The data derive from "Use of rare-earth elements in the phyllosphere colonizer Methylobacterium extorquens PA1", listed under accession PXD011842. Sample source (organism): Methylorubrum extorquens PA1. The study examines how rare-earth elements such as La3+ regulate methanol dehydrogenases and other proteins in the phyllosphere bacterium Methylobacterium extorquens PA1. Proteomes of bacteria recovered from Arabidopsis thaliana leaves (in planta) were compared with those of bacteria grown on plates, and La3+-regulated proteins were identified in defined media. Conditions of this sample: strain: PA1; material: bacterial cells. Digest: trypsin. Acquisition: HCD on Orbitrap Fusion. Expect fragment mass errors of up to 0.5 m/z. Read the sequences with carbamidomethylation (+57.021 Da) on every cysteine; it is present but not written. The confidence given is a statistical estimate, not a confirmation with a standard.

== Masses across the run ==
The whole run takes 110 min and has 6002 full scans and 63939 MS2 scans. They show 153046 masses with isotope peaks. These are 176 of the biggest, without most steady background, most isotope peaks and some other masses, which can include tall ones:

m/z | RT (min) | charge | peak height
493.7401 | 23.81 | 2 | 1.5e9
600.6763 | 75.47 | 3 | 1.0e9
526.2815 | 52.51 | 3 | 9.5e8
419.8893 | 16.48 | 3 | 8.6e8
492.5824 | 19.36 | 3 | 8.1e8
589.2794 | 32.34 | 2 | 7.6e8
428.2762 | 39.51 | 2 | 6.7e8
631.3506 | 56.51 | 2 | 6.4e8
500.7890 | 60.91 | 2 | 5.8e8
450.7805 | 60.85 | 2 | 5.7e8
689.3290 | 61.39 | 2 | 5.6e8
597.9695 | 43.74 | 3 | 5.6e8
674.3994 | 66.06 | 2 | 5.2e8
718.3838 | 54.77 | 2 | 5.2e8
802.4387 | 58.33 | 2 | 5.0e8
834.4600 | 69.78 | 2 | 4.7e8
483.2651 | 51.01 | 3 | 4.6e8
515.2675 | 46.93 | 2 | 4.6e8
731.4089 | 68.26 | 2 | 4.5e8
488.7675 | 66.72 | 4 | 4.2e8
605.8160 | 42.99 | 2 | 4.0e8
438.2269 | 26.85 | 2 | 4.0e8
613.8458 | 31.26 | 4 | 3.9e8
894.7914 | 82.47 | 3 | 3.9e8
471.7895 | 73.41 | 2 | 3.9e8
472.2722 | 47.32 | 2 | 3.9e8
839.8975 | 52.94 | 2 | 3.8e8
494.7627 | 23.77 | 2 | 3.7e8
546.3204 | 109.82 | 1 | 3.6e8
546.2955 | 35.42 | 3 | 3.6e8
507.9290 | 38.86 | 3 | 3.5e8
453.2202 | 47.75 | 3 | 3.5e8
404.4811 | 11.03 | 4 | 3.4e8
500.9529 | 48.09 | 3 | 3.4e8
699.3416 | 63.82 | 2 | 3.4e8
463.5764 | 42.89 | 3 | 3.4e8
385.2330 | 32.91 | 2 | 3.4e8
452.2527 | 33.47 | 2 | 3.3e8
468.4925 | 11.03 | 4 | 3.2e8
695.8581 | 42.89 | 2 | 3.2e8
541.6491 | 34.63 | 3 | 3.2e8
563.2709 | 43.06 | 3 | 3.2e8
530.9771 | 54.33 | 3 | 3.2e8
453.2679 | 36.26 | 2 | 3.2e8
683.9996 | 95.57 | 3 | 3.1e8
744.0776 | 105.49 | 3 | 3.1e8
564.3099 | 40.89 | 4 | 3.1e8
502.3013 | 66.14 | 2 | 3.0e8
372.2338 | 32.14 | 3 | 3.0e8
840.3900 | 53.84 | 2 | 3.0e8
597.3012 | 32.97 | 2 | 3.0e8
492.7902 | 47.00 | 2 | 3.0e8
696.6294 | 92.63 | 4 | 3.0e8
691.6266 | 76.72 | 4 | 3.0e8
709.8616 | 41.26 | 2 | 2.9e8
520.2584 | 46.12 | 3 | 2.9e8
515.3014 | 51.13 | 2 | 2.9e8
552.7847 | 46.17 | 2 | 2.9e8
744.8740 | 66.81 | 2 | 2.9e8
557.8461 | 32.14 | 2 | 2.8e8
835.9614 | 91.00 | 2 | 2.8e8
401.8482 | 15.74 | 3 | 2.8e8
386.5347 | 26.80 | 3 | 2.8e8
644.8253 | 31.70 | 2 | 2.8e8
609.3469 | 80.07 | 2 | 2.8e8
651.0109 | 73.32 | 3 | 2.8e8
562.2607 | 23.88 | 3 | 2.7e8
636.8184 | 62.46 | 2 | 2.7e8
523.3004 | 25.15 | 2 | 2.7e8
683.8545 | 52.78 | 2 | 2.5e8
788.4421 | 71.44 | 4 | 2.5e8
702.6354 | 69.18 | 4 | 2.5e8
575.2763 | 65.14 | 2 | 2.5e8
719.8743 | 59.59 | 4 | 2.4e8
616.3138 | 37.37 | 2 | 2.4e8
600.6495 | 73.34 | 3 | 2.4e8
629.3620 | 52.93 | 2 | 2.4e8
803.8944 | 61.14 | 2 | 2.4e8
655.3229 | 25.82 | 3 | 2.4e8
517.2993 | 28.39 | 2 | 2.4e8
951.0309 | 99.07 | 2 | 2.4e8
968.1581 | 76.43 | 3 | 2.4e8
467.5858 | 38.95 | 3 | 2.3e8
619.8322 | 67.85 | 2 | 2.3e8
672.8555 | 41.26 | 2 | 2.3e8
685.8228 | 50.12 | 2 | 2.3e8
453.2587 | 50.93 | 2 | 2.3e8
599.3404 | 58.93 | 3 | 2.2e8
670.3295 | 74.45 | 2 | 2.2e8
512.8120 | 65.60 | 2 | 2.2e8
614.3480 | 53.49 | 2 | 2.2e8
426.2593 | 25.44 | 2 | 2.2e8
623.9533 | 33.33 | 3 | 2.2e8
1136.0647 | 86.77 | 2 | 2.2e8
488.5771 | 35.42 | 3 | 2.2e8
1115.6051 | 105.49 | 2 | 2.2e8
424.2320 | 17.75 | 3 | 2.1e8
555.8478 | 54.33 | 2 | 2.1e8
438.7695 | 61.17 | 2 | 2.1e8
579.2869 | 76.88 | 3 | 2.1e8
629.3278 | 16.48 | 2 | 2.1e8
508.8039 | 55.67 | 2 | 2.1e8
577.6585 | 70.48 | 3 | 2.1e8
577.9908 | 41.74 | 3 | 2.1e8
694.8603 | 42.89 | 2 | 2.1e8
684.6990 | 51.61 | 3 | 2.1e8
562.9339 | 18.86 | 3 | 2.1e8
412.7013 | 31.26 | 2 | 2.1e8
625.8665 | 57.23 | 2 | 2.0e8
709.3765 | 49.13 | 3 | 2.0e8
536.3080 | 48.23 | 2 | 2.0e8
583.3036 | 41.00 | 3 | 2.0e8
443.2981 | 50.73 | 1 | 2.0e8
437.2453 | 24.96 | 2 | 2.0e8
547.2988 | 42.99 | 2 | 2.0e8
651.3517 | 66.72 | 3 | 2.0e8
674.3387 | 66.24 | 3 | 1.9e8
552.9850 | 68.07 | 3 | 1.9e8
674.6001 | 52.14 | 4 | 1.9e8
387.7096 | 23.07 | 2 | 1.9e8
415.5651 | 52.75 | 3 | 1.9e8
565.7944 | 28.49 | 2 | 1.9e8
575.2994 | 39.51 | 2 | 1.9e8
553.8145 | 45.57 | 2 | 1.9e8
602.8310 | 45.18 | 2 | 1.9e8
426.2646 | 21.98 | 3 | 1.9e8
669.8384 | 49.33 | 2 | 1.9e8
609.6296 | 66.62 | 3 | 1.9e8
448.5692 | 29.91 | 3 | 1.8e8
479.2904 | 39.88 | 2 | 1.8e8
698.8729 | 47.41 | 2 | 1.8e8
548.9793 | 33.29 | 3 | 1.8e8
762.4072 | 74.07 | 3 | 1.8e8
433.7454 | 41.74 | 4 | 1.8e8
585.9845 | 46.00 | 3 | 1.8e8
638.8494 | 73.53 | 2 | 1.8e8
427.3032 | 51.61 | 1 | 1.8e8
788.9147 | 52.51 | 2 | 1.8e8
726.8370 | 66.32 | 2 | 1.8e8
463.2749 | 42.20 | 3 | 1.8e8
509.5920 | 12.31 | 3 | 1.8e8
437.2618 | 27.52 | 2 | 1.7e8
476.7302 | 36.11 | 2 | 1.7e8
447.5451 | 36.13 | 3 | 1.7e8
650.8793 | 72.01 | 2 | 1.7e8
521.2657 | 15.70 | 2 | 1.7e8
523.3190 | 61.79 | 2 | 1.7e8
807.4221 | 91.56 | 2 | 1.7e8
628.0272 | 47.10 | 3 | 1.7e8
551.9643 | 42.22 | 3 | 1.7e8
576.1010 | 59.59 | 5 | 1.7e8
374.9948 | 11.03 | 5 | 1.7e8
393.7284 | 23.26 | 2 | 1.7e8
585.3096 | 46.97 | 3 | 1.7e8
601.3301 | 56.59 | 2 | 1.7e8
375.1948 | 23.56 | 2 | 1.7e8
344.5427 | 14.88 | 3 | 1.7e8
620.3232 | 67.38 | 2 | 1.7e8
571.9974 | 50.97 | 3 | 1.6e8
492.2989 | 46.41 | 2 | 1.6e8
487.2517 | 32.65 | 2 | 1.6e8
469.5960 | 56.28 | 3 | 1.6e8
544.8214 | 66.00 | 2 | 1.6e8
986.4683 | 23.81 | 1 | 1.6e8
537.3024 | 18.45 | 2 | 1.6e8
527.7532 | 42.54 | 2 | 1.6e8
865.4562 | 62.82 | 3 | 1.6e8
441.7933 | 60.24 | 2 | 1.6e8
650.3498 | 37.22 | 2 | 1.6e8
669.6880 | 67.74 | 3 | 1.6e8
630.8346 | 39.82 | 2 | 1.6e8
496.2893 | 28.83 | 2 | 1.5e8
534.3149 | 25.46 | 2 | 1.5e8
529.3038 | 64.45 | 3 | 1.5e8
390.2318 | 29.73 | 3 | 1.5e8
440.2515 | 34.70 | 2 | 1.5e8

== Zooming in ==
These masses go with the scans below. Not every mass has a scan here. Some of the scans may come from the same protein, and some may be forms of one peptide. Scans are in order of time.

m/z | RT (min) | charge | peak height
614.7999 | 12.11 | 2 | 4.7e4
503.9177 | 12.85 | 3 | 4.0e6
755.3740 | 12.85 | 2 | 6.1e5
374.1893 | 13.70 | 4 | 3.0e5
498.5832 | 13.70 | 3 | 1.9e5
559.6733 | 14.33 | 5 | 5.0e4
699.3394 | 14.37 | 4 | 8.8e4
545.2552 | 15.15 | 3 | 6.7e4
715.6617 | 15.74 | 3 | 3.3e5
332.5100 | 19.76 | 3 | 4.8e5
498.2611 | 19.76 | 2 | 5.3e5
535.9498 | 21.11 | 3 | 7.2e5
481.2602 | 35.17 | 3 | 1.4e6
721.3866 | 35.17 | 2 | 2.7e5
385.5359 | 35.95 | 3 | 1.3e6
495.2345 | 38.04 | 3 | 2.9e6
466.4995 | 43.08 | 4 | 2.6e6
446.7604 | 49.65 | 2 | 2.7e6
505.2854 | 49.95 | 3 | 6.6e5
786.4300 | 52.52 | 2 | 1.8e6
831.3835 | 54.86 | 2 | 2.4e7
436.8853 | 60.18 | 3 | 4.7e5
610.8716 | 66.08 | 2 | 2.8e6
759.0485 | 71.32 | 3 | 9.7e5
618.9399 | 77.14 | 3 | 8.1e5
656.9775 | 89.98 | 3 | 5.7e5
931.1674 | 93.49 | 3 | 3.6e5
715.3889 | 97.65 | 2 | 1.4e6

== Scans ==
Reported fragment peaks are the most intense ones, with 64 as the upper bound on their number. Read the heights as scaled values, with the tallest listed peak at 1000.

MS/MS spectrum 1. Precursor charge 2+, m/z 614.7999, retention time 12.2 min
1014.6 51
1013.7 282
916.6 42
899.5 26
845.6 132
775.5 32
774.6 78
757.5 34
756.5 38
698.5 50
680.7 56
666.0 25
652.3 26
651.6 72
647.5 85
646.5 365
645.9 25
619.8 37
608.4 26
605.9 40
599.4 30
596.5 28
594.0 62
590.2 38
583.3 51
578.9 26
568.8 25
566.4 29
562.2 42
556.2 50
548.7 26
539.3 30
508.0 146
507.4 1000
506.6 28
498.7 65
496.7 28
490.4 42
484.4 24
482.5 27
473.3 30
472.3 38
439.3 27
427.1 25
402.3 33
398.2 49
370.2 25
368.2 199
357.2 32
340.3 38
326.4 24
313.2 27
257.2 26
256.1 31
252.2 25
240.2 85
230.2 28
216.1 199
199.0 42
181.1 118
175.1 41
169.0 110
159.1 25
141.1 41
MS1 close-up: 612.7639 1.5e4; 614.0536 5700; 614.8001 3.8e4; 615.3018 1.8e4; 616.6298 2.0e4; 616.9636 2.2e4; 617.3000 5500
Assigned peaks: y6+ at 646.5, y7+ +Q at 774.6, y8+ +A at 845.6, y9+ +A at 916.6, y10+ +P at 1013.7, y10++ at 507.4, b2+ +SQ at 216.1, y7-H2O+ at 756.5, b6-NH3+ at 566.4, y6+ isotope at 647.5, y7+ isotope at 775.5, y10+ isotope at 1014.6
Ranking:
  SQPAAQPSEASR (confidence 99%)
Protein: Probable potassium transport system protein Kup (kup, A0AAX3WQL8, Methylorubrum extorquens)

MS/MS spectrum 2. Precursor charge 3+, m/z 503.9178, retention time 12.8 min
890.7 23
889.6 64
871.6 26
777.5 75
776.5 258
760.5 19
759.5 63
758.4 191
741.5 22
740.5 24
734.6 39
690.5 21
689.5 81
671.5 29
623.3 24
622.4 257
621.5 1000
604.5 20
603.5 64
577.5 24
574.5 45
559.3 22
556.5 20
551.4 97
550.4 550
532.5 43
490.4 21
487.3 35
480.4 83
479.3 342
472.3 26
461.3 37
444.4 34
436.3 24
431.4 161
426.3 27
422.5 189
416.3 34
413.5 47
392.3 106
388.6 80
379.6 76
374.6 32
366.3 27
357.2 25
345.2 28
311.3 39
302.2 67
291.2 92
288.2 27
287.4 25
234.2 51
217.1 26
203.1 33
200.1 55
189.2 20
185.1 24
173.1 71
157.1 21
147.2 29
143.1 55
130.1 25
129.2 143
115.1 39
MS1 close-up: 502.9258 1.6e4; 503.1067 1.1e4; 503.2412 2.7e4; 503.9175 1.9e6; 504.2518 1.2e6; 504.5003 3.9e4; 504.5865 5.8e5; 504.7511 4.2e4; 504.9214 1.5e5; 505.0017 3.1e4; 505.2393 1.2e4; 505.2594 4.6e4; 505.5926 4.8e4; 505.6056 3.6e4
Assigned peaks: y1+ +K at 147.2, y2+ +S at 234.2, y3+ +G at 291.2, y4+ +T at 392.3, y5+ +S at 479.3, y6+ +A at 550.4, y7+ +A at 621.5, y8+ +I at 734.6, b2+ +AK at 200.1, b4+ +SE at 416.3, b5+ +A at 487.3, b6+ +S at 574.5, b7+ +D at 689.5, b8+ +S at 776.5, b9+ +I at 889.6, y1-H2O+ at 129.2, y5-H2O+ at 461.3, b8-H2O+ at 758.4, y5+ isotope at 480.4, y6+ isotope at 551.4, y7+ isotope at 622.4, b7+ isotope at 690.5, b8-H2O+ isotope at 759.5, b8+ isotope at 777.5, b9+ isotope at 890.7
Ranking:
  AKSEASDSIAASTGSK (confidence 99%)
Protein: Uncharacterized protein (KEC54_25995, A0AAX3WGW8, Methylorubrum extorquens)

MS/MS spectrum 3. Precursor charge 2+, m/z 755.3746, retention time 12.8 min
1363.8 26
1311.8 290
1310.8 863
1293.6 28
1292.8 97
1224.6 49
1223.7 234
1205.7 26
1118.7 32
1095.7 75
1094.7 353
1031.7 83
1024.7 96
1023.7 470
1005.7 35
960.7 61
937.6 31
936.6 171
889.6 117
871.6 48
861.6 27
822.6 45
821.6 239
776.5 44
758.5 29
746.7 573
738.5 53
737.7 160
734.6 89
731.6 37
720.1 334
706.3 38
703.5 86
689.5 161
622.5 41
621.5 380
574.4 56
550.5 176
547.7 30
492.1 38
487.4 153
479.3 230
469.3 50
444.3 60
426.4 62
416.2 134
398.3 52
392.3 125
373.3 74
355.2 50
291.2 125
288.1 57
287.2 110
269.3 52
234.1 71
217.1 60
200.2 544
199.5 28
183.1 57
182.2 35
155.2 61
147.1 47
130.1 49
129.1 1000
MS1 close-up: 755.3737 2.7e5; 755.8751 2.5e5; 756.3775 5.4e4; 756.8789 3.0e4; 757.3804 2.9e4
The same neutral mass as scan 2, in a different charge state and at about the same time. The peaks in common include that scan's y1+, y2+, y3+, y4+, y5+, y6+, y7+ and y8+.
Assigned peaks: y1+ +K at 147.1, y2+ +S at 234.1, y3+ +G at 291.2, y4+ +T at 392.3, y5+ +S at 479.3, y6+ +A at 550.5, y7+ +A at 621.5, y8+ +I at 734.6, y9+ +S at 821.6, y10+ +D at 936.6, y11+ +S at 1023.7, y12+ +A at 1094.7, y13+ +E at 1223.7, y14+ +S at 1310.8, y15++ +K at 720.1, b2+ +AK at 200.2, b3+ +S at 287.2, b4+ +E at 416.2, b5+ +A at 487.4, b6+ +S at 574.4, b7+ +D at 689.5, b8+ +S at 776.5, b9+ +I at 889.6, b10+ +A at 960.7, b11+ +A at 1031.7, b12+ +S at 1118.7, b15+ +TGS at 1363.8, y1-H2O+ at 129.1, y11-H2O+ at 1005.7, y13-H2O+ at 1205.7, y14-H2O+ at 1292.8, b2-H2O+ at 182.2, b2-NH3+ at 183.1, b3-H2O+ at 269.3, b4-H2O+ at 398.3, b5-H2O+ at 469.3, b8-H2O+ at 758.5, b9-H2O+ at 871.6, a9+ at 861.6, precursor-H2O++ at 746.7, y7+ isotope at 622.5, y9+ isotope at 822.6, y10+ isotope at 937.6, y11+ isotope at 1024.7, y12+ isotope at 1095.7, y13+ isotope at 1224.6, y14+ isotope at 1311.8
Ranking:
  AKSEASDSIAASTGSK (confidence 99%)
Protein: Uncharacterized protein (KEC54_25995, A0AAX3WGW8, Methylorubrum extorquens)

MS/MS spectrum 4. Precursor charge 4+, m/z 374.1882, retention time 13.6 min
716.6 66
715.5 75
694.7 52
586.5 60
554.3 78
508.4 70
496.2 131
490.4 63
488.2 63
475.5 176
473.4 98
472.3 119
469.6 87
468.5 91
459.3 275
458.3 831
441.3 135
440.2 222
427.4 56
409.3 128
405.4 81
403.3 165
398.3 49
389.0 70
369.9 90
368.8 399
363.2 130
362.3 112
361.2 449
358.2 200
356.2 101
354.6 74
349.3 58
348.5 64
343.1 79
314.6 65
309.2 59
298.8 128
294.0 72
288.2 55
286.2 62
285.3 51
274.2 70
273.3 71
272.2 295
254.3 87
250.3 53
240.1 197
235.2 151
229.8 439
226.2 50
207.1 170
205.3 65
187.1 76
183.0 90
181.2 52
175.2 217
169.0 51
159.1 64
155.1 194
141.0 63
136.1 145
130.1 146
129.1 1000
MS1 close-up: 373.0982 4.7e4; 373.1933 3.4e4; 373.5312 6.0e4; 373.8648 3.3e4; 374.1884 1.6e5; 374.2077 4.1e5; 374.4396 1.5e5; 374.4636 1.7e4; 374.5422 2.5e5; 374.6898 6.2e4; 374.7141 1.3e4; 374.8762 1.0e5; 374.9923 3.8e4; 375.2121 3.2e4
Assigned peaks: y1+ +R at 175.2, y2+ +P at 272.2, y3+ +H at 409.3, y4+ +V at 508.4, b3-H2O+ at 240.1, a4+ at 358.2
Ranking:
  EAGKEGVEGEVHPR (confidence 95%)
Protein: GTP pyrophosphokinase rsh (KEC54_17655, A0AAX3WRP0, Methylorubrum extorquens)

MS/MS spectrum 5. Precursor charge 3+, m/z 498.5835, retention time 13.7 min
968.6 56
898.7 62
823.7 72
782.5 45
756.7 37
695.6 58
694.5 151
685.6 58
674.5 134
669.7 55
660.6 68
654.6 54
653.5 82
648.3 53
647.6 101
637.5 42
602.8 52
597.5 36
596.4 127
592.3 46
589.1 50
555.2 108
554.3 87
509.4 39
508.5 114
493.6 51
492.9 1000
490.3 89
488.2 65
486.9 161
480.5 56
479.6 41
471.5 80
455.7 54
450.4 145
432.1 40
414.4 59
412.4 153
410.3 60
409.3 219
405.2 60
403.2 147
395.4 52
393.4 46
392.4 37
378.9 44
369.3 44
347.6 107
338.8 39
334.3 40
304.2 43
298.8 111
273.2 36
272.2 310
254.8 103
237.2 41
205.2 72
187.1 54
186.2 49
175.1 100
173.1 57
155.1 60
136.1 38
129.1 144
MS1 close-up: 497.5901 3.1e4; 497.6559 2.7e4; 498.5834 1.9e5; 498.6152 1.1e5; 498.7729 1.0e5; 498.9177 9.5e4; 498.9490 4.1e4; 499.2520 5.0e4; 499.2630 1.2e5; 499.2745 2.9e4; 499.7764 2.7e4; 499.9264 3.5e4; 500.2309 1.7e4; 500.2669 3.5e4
Same neutral mass as scan 4, at another charge and at about the same time. Shared peaks include scan 4's y1+, y2+, y3+ and y4+.
Assigned peaks: y1+ +R at 175.1, y2+ +P at 272.2, y3+ +H at 409.3, y4+ +V at 508.5, y4++ at 254.8, y5+ +E at 637.5, y6+ +G at 694.5, y6++ at 347.6, y7++ +E at 412.4, y10++ +EGV at 555.2, y12++ +GK at 647.6, b13++ at 660.6, b4-NH3+ at 369.3, b6-H2O+ at 554.3, y9++ or y4-H2O+ at 490.3, precursor-H2O+++ at 492.9, y3+ isotope at 410.3, y4+ isotope at 509.4, y6+ isotope at 695.6
Ranking:
  EAGKEGVEGEVHPR (confidence 99%)
Protein: GTP pyrophosphokinase rsh (KEC54_17655, A0AAX3WRP0, Methylorubrum extorquens)

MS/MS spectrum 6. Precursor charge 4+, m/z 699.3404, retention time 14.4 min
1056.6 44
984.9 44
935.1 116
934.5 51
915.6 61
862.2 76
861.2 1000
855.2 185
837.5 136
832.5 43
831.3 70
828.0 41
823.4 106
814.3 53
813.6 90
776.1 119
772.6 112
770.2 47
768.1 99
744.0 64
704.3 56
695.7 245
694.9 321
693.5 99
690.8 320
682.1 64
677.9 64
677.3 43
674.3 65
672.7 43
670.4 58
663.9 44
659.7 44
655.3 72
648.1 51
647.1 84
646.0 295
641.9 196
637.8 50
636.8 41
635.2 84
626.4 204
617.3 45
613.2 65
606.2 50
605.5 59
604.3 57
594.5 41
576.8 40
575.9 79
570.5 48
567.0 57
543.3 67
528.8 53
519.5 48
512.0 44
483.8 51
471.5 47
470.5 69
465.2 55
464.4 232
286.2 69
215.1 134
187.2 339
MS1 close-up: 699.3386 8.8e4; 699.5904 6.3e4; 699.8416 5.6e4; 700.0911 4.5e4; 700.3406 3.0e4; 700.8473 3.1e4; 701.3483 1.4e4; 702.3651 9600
Assigned peaks: y6+ at 670.4, y8++ +TR at 464.4, y13++ at 693.5, y14++ +T at 744.0, y15++ +G at 772.6, y18++ +GQT at 915.6, y22+++ at 768.1, y23+++ +H at 813.6, y25+++ +AA at 861.2, b2+ +TI at 215.1, b3+ +A at 286.2, b12++ at 626.4, b19++ at 934.5, b20++ +T at 984.9, b23+++ +REA at 776.1, b13-H2O++ at 646.0, a2+ at 187.2, precursor-H2O++++ at 694.9
Ranking:
  TIAAHREGEGQTGTGGQTDTREAPPEK (confidence 99%)
Protein: Uncharacterized protein (KEC54_25995, A0AAX3WGW8, Methylorubrum extorquens)

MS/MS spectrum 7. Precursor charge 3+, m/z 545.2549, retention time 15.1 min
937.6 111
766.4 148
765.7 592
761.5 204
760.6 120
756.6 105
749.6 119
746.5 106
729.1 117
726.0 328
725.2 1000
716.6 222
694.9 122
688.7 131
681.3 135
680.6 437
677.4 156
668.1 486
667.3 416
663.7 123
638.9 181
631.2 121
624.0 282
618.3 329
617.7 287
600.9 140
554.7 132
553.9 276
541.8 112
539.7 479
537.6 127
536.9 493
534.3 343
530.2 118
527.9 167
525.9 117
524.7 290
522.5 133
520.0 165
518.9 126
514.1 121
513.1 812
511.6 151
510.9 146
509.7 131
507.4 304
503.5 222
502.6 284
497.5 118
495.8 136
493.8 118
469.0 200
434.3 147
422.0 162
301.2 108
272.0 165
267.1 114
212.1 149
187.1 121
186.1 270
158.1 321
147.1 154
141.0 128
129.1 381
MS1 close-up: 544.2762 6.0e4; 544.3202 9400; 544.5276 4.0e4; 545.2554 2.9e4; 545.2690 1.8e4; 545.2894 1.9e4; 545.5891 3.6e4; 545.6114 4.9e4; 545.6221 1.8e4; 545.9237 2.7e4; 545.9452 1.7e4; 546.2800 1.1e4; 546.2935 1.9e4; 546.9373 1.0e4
Assigned peaks: y4+ at 434.3, y7++ +HRD at 422.0, y9++ +TY at 553.9, y10++ +Q at 617.7, y11++ +V at 667.3, y12++ +D at 725.2, y13++ +A at 760.6, y13+++ at 507.4, b2+ +NA at 186.1, b3+ +D at 301.2, b10++ at 600.9, b9-H2O++ at 534.3, a2+ at 158.1
Ranking:
  NADVQTYHRDGAMR (confidence 99%)
Protein: catalase (BK022_03485, A0A1S1P8Z5, Methylorubrum extorquens)

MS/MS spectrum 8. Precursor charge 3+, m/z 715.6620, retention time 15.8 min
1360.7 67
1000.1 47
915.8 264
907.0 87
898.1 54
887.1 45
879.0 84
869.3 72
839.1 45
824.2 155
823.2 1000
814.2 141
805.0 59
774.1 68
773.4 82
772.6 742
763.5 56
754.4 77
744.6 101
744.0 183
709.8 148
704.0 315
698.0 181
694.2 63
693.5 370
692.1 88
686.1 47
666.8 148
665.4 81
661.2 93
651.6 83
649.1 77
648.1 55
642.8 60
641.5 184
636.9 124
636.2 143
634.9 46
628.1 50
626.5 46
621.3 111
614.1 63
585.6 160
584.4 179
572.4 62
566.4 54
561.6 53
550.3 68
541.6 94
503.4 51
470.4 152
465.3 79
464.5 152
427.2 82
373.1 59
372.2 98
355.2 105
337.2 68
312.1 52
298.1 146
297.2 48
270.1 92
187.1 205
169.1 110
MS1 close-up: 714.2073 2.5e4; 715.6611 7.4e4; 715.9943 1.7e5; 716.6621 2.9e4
Against scan 6, the neutral mass is about 649.37 Da lighter. Shared peaks include scan 6's y8++, y13++, y14++, y15++ and y18++.
Assigned peaks: y4+ at 470.4, y8++ at 464.5, y10++ +TD at 572.4, y11++ +Q at 636.2, y13++ +GG at 693.5, y14++ +T at 744.0, y15++ +G at 772.6, y16++ +T at 823.2, y18++ +GQ at 915.8, y15-H2O++ at 763.5, b2-H2O+ at 169.1, b3-H2O+ at 298.1, y3-H2O+ or b4-H2O+ at 355.2, precursor-H2O+++ at 709.8
Ranking:
  EGEGQTGTGGQTDTREAPPEK (confidence 99%)
Protein: Uncharacterized protein (KEC54_25995, A0AAX3WGW8, Methylorubrum extorquens)

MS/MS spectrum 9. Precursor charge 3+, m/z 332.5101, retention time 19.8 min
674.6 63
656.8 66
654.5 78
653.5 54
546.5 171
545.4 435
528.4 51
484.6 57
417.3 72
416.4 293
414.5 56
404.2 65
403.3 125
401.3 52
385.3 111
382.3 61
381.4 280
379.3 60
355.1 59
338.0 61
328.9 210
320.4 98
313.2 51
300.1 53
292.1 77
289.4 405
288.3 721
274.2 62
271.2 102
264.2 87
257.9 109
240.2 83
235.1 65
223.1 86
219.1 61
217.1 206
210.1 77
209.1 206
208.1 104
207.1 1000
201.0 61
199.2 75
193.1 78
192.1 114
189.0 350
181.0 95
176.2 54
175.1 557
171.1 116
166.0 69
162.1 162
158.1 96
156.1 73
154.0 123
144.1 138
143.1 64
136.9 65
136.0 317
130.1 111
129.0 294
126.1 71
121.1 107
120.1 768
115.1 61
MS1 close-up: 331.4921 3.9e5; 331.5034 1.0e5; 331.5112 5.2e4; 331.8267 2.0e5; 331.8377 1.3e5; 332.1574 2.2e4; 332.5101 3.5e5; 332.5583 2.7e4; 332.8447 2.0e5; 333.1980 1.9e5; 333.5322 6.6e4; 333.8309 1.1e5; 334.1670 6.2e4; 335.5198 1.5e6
Assigned peaks: y1+ +R at 175.1, y2+ +L at 288.3, y3+ +K at 416.4, y4+ +E at 545.4, y5++ +E at 338.0, y6++ +S at 381.4, b2+ +SF at 235.1, y1-NH3+ at 158.1, y2-NH3+ at 271.2, a2+ at 207.1, b2-H2O+ or b4-H2O++ at 217.1, imm. F at 120.1, y3+ isotope at 417.3, y4+ isotope at 546.5
Ranking:
  SFSEEKLR (confidence 99%)
Protein: GTP pyrophosphokinase rsh (KEC54_17655, A0AAX3WRP0, Methylorubrum extorquens)

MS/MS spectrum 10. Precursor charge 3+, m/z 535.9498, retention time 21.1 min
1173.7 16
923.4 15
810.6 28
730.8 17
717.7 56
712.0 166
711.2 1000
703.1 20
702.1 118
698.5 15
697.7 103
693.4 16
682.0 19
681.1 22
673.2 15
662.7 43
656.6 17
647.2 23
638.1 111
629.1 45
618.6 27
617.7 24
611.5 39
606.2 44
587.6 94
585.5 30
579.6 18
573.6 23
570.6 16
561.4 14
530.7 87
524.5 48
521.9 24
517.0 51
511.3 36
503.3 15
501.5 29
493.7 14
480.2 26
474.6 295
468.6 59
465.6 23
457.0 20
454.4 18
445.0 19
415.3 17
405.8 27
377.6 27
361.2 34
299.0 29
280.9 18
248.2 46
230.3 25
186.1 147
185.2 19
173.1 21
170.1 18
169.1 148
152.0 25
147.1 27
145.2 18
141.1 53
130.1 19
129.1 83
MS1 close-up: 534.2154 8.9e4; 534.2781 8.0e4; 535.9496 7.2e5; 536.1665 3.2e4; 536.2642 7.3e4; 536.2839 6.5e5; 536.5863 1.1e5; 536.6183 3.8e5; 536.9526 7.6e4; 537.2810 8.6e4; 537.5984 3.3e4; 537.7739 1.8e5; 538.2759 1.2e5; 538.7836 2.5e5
Assigned peaks: y1+ +K at 147.1, y2+ +T at 248.2, y3+ +L at 361.2, y5+ +SH at 585.5, y8+ +GPA at 810.6, y8++ at 405.8, y13++ at 711.2, y13+++ at 474.6, b2+ +GQ at 186.1, y1-H2O+ at 129.1, y2-H2O+ at 230.3, y13-H2O++ at 702.1, b2-NH3+ at 169.1
Ranking:
  GQPIREDGPASHLTK (confidence 99%)
Protein: Phospho-N-acetylmuramoyl-pentapeptide-transferase (mraY, B7KU72, Methylorubrum extorquens)

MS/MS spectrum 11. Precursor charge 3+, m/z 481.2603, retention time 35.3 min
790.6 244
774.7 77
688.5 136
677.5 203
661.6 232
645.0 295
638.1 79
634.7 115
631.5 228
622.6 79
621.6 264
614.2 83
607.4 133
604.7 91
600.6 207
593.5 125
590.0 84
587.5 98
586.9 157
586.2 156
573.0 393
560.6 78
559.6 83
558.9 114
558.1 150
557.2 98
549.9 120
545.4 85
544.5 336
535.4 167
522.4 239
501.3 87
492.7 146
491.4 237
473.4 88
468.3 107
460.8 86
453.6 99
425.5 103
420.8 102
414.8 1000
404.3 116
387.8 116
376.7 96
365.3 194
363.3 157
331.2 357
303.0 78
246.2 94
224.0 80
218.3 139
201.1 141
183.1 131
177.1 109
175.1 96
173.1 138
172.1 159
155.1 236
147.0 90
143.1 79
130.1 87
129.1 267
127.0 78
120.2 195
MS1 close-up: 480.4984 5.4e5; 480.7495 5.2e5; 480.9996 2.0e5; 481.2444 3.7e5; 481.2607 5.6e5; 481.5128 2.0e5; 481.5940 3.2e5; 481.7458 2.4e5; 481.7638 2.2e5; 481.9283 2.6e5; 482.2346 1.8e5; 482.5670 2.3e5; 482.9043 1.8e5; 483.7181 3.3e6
Assigned peaks: y1+ +R at 175.1, y3+ +TK at 404.3, y4+ +S at 491.4, y5++ +L at 303.0, y6+ +G at 661.6, y7+ +I at 774.7, y7++ at 387.8, y10++ +PSE at 544.5, y11++ +G at 573.0, y12++ +P at 621.6, y12+++ at 414.8, b2+ +EA at 201.1, b13++ at 634.7, y4-H2O+ at 473.4, y9+++ or y6++ at 331.2
Ranking:
  EAPGPSEIGLSTKR (confidence 99%)
Protein: Uncharacterized protein (Mchl_3123, B7KS76, Methylorubrum extorquens)

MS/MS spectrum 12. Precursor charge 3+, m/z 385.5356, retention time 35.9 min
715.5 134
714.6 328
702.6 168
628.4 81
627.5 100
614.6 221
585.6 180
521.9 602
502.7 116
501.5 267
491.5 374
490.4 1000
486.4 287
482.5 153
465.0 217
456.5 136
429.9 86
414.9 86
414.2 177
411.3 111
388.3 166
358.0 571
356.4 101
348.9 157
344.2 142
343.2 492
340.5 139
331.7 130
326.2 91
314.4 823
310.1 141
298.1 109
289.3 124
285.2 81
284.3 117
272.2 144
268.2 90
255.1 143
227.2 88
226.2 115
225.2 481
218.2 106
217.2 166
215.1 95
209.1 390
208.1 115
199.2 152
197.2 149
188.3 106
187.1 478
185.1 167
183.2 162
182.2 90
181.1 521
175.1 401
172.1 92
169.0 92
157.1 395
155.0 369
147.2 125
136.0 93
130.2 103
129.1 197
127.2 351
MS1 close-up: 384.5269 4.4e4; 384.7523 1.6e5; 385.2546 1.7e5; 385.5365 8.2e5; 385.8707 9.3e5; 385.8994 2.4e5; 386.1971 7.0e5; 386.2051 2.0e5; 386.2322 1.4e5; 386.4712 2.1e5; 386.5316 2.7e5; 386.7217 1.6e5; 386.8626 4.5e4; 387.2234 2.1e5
Assigned peaks: y1+ +R at 175.1, y2+ +P at 272.2, y3+ +A at 343.2, y4+ +F at 490.4, y5+ +H at 627.5, y5++ at 314.4, y6+ +S at 714.6, y6++ at 358.0, y7++ +L at 414.2, y8++ +T at 465.0, y1-H2O+ at 157.1, a2+ at 199.2, y4+ isotope at 491.5, y6+ isotope at 715.5
Ranking:
  EPTLSHFAPR (confidence 99%)
Protein: Phosphoribulokinase (prk, A0A2N9AWS9, Methylorubrum extorquens)

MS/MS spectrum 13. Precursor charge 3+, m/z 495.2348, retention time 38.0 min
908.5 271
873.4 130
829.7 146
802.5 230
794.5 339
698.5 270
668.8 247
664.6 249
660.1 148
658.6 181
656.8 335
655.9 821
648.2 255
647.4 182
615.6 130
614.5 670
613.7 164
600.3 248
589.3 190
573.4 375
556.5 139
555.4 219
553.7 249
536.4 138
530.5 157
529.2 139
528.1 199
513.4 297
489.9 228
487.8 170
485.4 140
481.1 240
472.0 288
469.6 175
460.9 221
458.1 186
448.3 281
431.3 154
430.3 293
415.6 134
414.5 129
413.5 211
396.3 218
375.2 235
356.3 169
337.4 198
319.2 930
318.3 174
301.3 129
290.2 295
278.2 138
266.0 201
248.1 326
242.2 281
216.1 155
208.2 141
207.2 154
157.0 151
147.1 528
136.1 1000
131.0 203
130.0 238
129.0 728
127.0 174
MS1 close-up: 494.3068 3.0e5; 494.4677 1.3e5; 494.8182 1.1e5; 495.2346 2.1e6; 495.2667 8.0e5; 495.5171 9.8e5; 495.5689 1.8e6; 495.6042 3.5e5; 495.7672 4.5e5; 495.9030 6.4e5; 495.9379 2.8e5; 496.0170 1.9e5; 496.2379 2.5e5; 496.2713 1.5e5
Assigned peaks: nothing assigned
Ranking: unknown

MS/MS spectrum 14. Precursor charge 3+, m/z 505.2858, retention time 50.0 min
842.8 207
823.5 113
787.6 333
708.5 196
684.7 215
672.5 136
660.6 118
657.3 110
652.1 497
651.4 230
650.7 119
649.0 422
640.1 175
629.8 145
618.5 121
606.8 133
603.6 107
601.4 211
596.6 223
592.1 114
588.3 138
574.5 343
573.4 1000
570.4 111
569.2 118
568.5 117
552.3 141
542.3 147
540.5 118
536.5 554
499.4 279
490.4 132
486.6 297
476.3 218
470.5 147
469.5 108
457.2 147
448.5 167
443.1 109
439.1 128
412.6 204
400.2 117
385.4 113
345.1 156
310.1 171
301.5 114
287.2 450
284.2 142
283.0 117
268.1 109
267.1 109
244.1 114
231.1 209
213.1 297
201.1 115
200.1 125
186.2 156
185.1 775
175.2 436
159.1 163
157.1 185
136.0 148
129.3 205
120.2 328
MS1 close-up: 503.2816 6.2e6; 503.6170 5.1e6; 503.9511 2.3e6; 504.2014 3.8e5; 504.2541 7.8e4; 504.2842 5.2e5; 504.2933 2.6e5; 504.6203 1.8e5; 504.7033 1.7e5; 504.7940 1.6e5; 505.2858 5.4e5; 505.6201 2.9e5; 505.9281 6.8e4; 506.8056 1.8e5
Assigned peaks: y1+ +R at 175.2, y3+ +VA at 345.1, y4+ +M at 476.3, y5+ +P at 573.4, y5++ at 287.2, y6+ +V at 672.5, y7+ +D at 787.6, y10++ +VGK at 536.5, y12++ +TE at 651.4, b2+ +VL at 213.1, b5+ +TEV at 542.3, a2+ at 185.1, y5+ isotope at 574.5
Ranking:
  VLTEVGKDVPMVAR (confidence 99%)
Protein: catalase (BK022_03485, A0A1S1P8Z5, Methylorubrum extorquens)

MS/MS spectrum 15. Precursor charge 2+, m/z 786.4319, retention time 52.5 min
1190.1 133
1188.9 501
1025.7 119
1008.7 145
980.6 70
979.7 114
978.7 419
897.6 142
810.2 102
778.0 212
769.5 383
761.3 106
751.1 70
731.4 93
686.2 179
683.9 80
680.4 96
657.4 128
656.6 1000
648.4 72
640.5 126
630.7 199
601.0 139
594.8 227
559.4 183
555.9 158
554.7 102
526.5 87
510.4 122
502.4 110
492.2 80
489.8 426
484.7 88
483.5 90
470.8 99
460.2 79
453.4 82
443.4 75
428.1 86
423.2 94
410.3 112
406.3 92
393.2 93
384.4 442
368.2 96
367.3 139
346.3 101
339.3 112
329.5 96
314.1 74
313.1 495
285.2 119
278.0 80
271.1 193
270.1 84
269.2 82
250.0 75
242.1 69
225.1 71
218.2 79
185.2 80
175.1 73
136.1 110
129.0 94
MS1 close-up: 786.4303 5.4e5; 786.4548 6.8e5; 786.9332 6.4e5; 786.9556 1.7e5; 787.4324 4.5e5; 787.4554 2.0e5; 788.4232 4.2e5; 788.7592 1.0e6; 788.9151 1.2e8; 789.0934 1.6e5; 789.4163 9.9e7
Assigned peaks: y2+ +AK at 218.2, y3+ +Q at 346.3, y4+ +N at 460.2, y5+ +V at 559.4, y6+ +P at 656.6, y7+ +I at 769.5, y8+ +Q at 897.6, y9+ +Q at 1025.7, y10+ +Y at 1188.9, b3+ +LGV at 270.1, b4+ +N at 384.4, y4-NH3+ at 443.4, y9-NH3+ at 1008.7, b4-NH3+ at 367.3, a3+ at 242.1, imm. Y at 136.1
Ranking:
  LGVNYQQIPVNQAK (confidence 99%)
Protein: catalase (BK022_03485, A0A1S1P8Z5, Methylorubrum extorquens)

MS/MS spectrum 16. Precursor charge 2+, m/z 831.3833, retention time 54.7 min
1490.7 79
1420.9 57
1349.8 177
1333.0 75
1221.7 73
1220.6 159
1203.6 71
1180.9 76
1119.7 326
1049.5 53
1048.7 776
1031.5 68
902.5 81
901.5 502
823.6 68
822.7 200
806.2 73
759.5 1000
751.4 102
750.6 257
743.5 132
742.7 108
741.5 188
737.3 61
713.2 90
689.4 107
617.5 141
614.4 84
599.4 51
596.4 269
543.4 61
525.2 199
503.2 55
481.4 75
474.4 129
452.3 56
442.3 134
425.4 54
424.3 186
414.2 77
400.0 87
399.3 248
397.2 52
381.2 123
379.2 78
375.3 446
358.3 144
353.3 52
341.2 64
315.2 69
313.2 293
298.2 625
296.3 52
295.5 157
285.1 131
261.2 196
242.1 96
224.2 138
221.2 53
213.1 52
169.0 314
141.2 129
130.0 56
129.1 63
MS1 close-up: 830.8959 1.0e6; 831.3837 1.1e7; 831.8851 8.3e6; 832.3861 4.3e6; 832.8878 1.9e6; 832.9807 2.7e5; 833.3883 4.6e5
Assigned peaks: nothing assigned
Ranking: not identified

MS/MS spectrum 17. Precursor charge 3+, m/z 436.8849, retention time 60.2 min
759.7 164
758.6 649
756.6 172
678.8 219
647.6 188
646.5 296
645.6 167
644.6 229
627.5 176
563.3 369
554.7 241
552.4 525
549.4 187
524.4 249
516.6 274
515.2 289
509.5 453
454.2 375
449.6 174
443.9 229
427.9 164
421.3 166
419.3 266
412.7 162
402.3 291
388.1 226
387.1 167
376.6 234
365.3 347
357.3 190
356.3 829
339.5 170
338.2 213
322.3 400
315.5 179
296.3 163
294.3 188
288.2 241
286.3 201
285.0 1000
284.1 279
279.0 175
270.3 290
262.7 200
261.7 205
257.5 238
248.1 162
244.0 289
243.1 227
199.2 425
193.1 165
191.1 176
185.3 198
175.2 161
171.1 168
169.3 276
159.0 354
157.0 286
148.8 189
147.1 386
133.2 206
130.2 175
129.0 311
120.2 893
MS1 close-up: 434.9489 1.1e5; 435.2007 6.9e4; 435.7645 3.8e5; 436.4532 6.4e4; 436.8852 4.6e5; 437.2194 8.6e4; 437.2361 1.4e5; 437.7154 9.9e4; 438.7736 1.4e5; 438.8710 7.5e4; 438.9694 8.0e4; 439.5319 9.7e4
Assigned peaks: nothing assigned
Ranking: unknown

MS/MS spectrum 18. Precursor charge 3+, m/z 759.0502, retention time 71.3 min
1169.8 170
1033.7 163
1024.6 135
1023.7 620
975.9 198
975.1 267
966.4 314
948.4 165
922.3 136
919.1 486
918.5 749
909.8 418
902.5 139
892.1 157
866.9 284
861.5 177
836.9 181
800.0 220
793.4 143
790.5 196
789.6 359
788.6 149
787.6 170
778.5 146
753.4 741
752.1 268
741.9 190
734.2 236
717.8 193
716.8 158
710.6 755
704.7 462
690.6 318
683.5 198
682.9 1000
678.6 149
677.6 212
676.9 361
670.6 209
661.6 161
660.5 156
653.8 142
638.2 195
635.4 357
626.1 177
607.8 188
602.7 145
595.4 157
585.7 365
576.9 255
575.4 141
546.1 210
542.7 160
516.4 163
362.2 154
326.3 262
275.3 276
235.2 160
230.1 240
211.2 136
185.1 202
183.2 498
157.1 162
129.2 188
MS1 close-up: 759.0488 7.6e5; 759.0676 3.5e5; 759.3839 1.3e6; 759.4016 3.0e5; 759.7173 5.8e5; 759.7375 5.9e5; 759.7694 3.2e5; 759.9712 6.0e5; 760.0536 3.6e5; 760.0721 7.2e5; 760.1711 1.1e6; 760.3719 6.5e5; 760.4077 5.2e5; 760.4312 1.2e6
Assigned peaks: y3+ +GAK at 275.3, y6+ +TAV at 546.1, y7+ +N at 660.5, y12++ at 585.7, y14++ +AV at 670.6, y15++ +Y at 752.1, y16++ +A at 787.6, y18++ +DF at 918.5, y19++ +I at 975.1, y20++ +P at 1023.7, y20+++ at 682.9, b3+ +GAT at 230.1, b2+ or y1-H2O+ at 129.2, precursor-H2O+++ at 753.4
Ranking:
  GATPIDFAYAVHTDVGNTAVGAK (confidence 99%)
Protein: GTP pyrophosphokinase rsh (KEC54_17655, A0AAX3WRP0, Methylorubrum extorquens)

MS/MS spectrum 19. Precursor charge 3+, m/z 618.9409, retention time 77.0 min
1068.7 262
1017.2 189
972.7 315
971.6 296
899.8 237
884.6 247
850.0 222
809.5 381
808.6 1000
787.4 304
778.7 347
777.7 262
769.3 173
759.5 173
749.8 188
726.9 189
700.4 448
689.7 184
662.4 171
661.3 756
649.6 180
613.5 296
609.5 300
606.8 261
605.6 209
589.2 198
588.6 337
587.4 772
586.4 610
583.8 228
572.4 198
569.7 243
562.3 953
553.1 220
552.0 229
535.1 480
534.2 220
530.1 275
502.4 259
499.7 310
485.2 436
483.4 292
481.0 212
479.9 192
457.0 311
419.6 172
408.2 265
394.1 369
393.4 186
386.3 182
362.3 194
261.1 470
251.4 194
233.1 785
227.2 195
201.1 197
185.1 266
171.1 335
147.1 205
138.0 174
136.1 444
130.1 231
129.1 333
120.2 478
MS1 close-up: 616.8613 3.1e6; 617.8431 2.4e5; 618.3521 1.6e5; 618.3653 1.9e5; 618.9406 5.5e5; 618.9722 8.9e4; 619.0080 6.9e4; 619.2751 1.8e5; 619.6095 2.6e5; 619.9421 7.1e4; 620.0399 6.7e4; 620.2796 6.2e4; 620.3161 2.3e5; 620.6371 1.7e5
Assigned peaks: nothing assigned
Ranking: not identified

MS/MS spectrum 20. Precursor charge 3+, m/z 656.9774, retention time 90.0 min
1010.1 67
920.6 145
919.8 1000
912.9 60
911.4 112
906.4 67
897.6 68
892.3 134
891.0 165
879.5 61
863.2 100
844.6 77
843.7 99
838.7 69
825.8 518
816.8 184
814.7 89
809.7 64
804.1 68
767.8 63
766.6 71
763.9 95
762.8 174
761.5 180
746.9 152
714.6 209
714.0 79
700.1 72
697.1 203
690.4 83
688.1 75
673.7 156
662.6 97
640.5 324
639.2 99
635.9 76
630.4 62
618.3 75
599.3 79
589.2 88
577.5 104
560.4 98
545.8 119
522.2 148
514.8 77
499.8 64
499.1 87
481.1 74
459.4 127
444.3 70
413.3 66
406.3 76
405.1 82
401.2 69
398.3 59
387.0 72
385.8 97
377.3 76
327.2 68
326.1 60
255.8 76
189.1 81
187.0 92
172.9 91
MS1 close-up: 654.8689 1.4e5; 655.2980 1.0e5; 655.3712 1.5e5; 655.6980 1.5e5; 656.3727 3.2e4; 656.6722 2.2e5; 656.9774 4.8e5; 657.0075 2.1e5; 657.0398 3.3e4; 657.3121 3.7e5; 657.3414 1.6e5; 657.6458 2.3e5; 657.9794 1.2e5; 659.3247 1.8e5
Assigned peaks: y4+ at 522.2, y7+ +LED at 879.5, y10++ +RDE at 640.5, y11++ +L at 697.1, y12++ +E at 761.5, y13++ +Q at 825.8, y14++ +M at 891.0, y15++ +G at 919.8, b2+ +MG at 189.1, b6+ at 690.4, b9++ +RDE at 545.8
Ranking:
  MGMQELRDELEDLSFR (confidence 99%)
Protein: GTP pyrophosphokinase rsh (KEC54_17655, A0AAX3WRP0, Methylorubrum extorquens)

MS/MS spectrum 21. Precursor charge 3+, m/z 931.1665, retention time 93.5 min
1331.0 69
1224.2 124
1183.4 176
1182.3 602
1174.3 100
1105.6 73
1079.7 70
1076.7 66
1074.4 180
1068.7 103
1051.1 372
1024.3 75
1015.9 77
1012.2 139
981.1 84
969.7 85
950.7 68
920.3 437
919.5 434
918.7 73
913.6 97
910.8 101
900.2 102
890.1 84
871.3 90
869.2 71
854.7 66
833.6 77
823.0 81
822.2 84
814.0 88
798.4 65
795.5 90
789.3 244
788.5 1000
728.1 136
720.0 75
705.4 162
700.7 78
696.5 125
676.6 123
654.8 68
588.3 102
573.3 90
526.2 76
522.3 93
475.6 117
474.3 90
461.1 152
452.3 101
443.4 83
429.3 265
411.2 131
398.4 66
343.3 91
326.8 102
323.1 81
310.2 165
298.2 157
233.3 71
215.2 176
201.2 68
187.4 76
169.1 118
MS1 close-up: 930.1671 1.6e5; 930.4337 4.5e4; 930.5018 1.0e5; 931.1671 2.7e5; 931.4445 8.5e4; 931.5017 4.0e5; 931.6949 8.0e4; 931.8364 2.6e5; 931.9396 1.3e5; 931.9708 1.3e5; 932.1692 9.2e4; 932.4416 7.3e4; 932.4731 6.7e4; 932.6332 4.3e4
Assigned peaks: y6+ at 705.4, y8+ +LT at 919.5, y17++ at 871.3, y20++ +GQP at 1012.2, y24++ at 1182.3, y24+++ at 788.5, b2+ +LT at 215.2, b4+ +LT at 429.3, b17++ at 795.5, b3-H2O+ at 310.2, a9+ at 798.4, y25+++ or y16++ at 822.2
Ranking:
  LTLTPGDAGQPPEALAGVLALTEDGTRK (confidence 90%)
Protein: Thioredoxin family protein (KEC54_23970, A0AAX3WCZ2, Methylorubrum extorquens)

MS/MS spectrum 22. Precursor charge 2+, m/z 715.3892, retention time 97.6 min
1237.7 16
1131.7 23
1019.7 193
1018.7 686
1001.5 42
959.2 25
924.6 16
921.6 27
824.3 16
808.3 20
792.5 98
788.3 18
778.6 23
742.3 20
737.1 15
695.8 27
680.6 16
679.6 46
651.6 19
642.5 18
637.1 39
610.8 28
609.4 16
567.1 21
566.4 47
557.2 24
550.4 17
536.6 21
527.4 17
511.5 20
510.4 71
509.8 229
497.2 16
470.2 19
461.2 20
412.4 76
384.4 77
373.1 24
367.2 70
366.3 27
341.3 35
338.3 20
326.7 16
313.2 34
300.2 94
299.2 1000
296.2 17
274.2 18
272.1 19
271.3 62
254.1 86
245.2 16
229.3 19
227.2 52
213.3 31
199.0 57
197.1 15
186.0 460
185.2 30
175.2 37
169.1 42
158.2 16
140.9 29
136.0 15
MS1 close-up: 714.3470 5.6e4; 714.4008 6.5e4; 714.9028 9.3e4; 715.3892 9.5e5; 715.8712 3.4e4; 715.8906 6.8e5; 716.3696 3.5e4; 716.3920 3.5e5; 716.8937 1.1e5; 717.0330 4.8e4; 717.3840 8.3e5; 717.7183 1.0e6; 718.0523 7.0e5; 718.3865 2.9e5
Assigned peaks: y1+ +R at 175.2, y6+ at 792.5, y7+ +E at 921.6, y8+ +P at 1018.7, y8++ at 509.8, y9+ +L at 1131.7, y9++ at 566.4, b2+ +AN at 186.0, b3+ +L at 299.2, b4+ +L at 412.4, y8-NH3+ at 1001.5, b2-NH3+ at 169.1, a3+ at 271.3, a4+ at 384.4, y8+ isotope at 1019.7
Ranking:
  ANLLPELEEVFR (confidence 99%)
Protein: Phosphoribulokinase (prk, A0A2N9AWS9, Methylorubrum extorquens)

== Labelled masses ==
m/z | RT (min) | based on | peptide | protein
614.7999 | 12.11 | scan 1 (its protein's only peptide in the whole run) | SQPAAQPSEASR | kup (rests on one peptide)
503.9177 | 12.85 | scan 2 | AKSEASDSIAASTGSK | Uncharacterized protein (A0AAX3WGW8)
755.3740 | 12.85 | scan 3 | AKSEASDSIAASTGSK | Uncharacterized protein (A0AAX3WGW8)
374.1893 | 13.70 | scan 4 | EAGKEGVEGEVHPR | GTP pyrophosphokinase rsh (A0AAX3WRP0)
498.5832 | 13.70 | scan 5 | EAGKEGVEGEVHPR | GTP pyrophosphokinase rsh (A0AAX3WRP0)
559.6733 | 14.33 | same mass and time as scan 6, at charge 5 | TIAAHREGEGQTGTGGQTDTREAPPEK | Uncharacterized protein (A0AAX3WGW8)
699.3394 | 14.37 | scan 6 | TIAAHREGEGQTGTGGQTDTREAPPEK | Uncharacterized protein (A0AAX3WGW8)
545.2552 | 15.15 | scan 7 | NADVQTYHRDGAMR | catalase (A0A1S1P8Z5)
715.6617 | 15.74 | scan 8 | EGEGQTGTGGQTDTREAPPEK | Uncharacterized protein (A0AAX3WGW8)
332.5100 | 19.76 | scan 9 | SFSEEKLR | GTP pyrophosphokinase rsh (A0AAX3WRP0)
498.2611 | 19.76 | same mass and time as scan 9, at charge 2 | SFSEEKLR | GTP pyrophosphokinase rsh (A0AAX3WRP0)
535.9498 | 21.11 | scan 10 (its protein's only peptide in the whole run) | GQPIREDGPASHLTK | mraY (rests on one peptide)
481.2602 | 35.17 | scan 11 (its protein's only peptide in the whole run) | EAPGPSEIGLSTKR | Uncharacterized protein (B7KS76) (rests on one peptide)
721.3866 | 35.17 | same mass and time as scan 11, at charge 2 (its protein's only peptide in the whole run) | EAPGPSEIGLSTKR | Uncharacterized protein (B7KS76) (rests on one peptide)
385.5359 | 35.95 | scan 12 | EPTLSHFAPR | prk
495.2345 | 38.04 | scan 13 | unassigned | -
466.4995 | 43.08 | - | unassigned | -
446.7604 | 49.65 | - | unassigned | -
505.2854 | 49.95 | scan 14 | VLTEVGKDVPMVAR | catalase (A0A1S1P8Z5)
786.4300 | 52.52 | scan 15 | LGVNYQQIPVNQAK | catalase (A0A1S1P8Z5)
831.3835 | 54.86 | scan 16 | unassigned | -
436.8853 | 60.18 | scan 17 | unassigned | -
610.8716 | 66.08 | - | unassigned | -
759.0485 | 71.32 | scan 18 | GATPIDFAYAVHTDVGNTAVGAK | GTP pyrophosphokinase rsh (A0AAX3WRP0)
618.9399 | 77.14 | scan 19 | unassigned | -
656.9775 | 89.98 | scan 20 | MGMQELRDELEDLSFR | GTP pyrophosphokinase rsh (A0AAX3WRP0)
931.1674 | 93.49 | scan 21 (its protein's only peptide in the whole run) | LTLTPGDAGQPPEALAGVLALTEDGTRK | Thioredoxin family protein (A0AAX3WCZ2) (rests on one peptide)
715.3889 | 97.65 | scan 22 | ANLLPELEEVFR | prk

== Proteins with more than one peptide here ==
- Scans 2, 3, 6 and 8: 3 peptides of Uncharacterized protein (KEC54_25995, A0AAX3WGW8, Methylorubrum extorquens). These scans cover residues 38-80 of its 128 residues.
- Scans 4, 5, 9, 18 and 20: 4 peptides of GTP pyrophosphokinase rsh (KEC54_17655, A0AAX3WRP0, Methylorubrum extorquens). These scans cover residues 173-188, 343-356, 411-433 and 508-515 of its 743 residues.
- Scans 7, 14 and 15: 3 peptides of catalase (BK022_03485, A0A1S1P8Z5, Methylorubrum extorquens). These scans cover residues 80-93 and 347-374 of its 490 residues.
- Scans 12 and 22: 2 peptides of Phosphoribulokinase (prk, A0A2N9AWS9, Methylorubrum extorquens). These scans cover residues 59-80 of its 286 residues.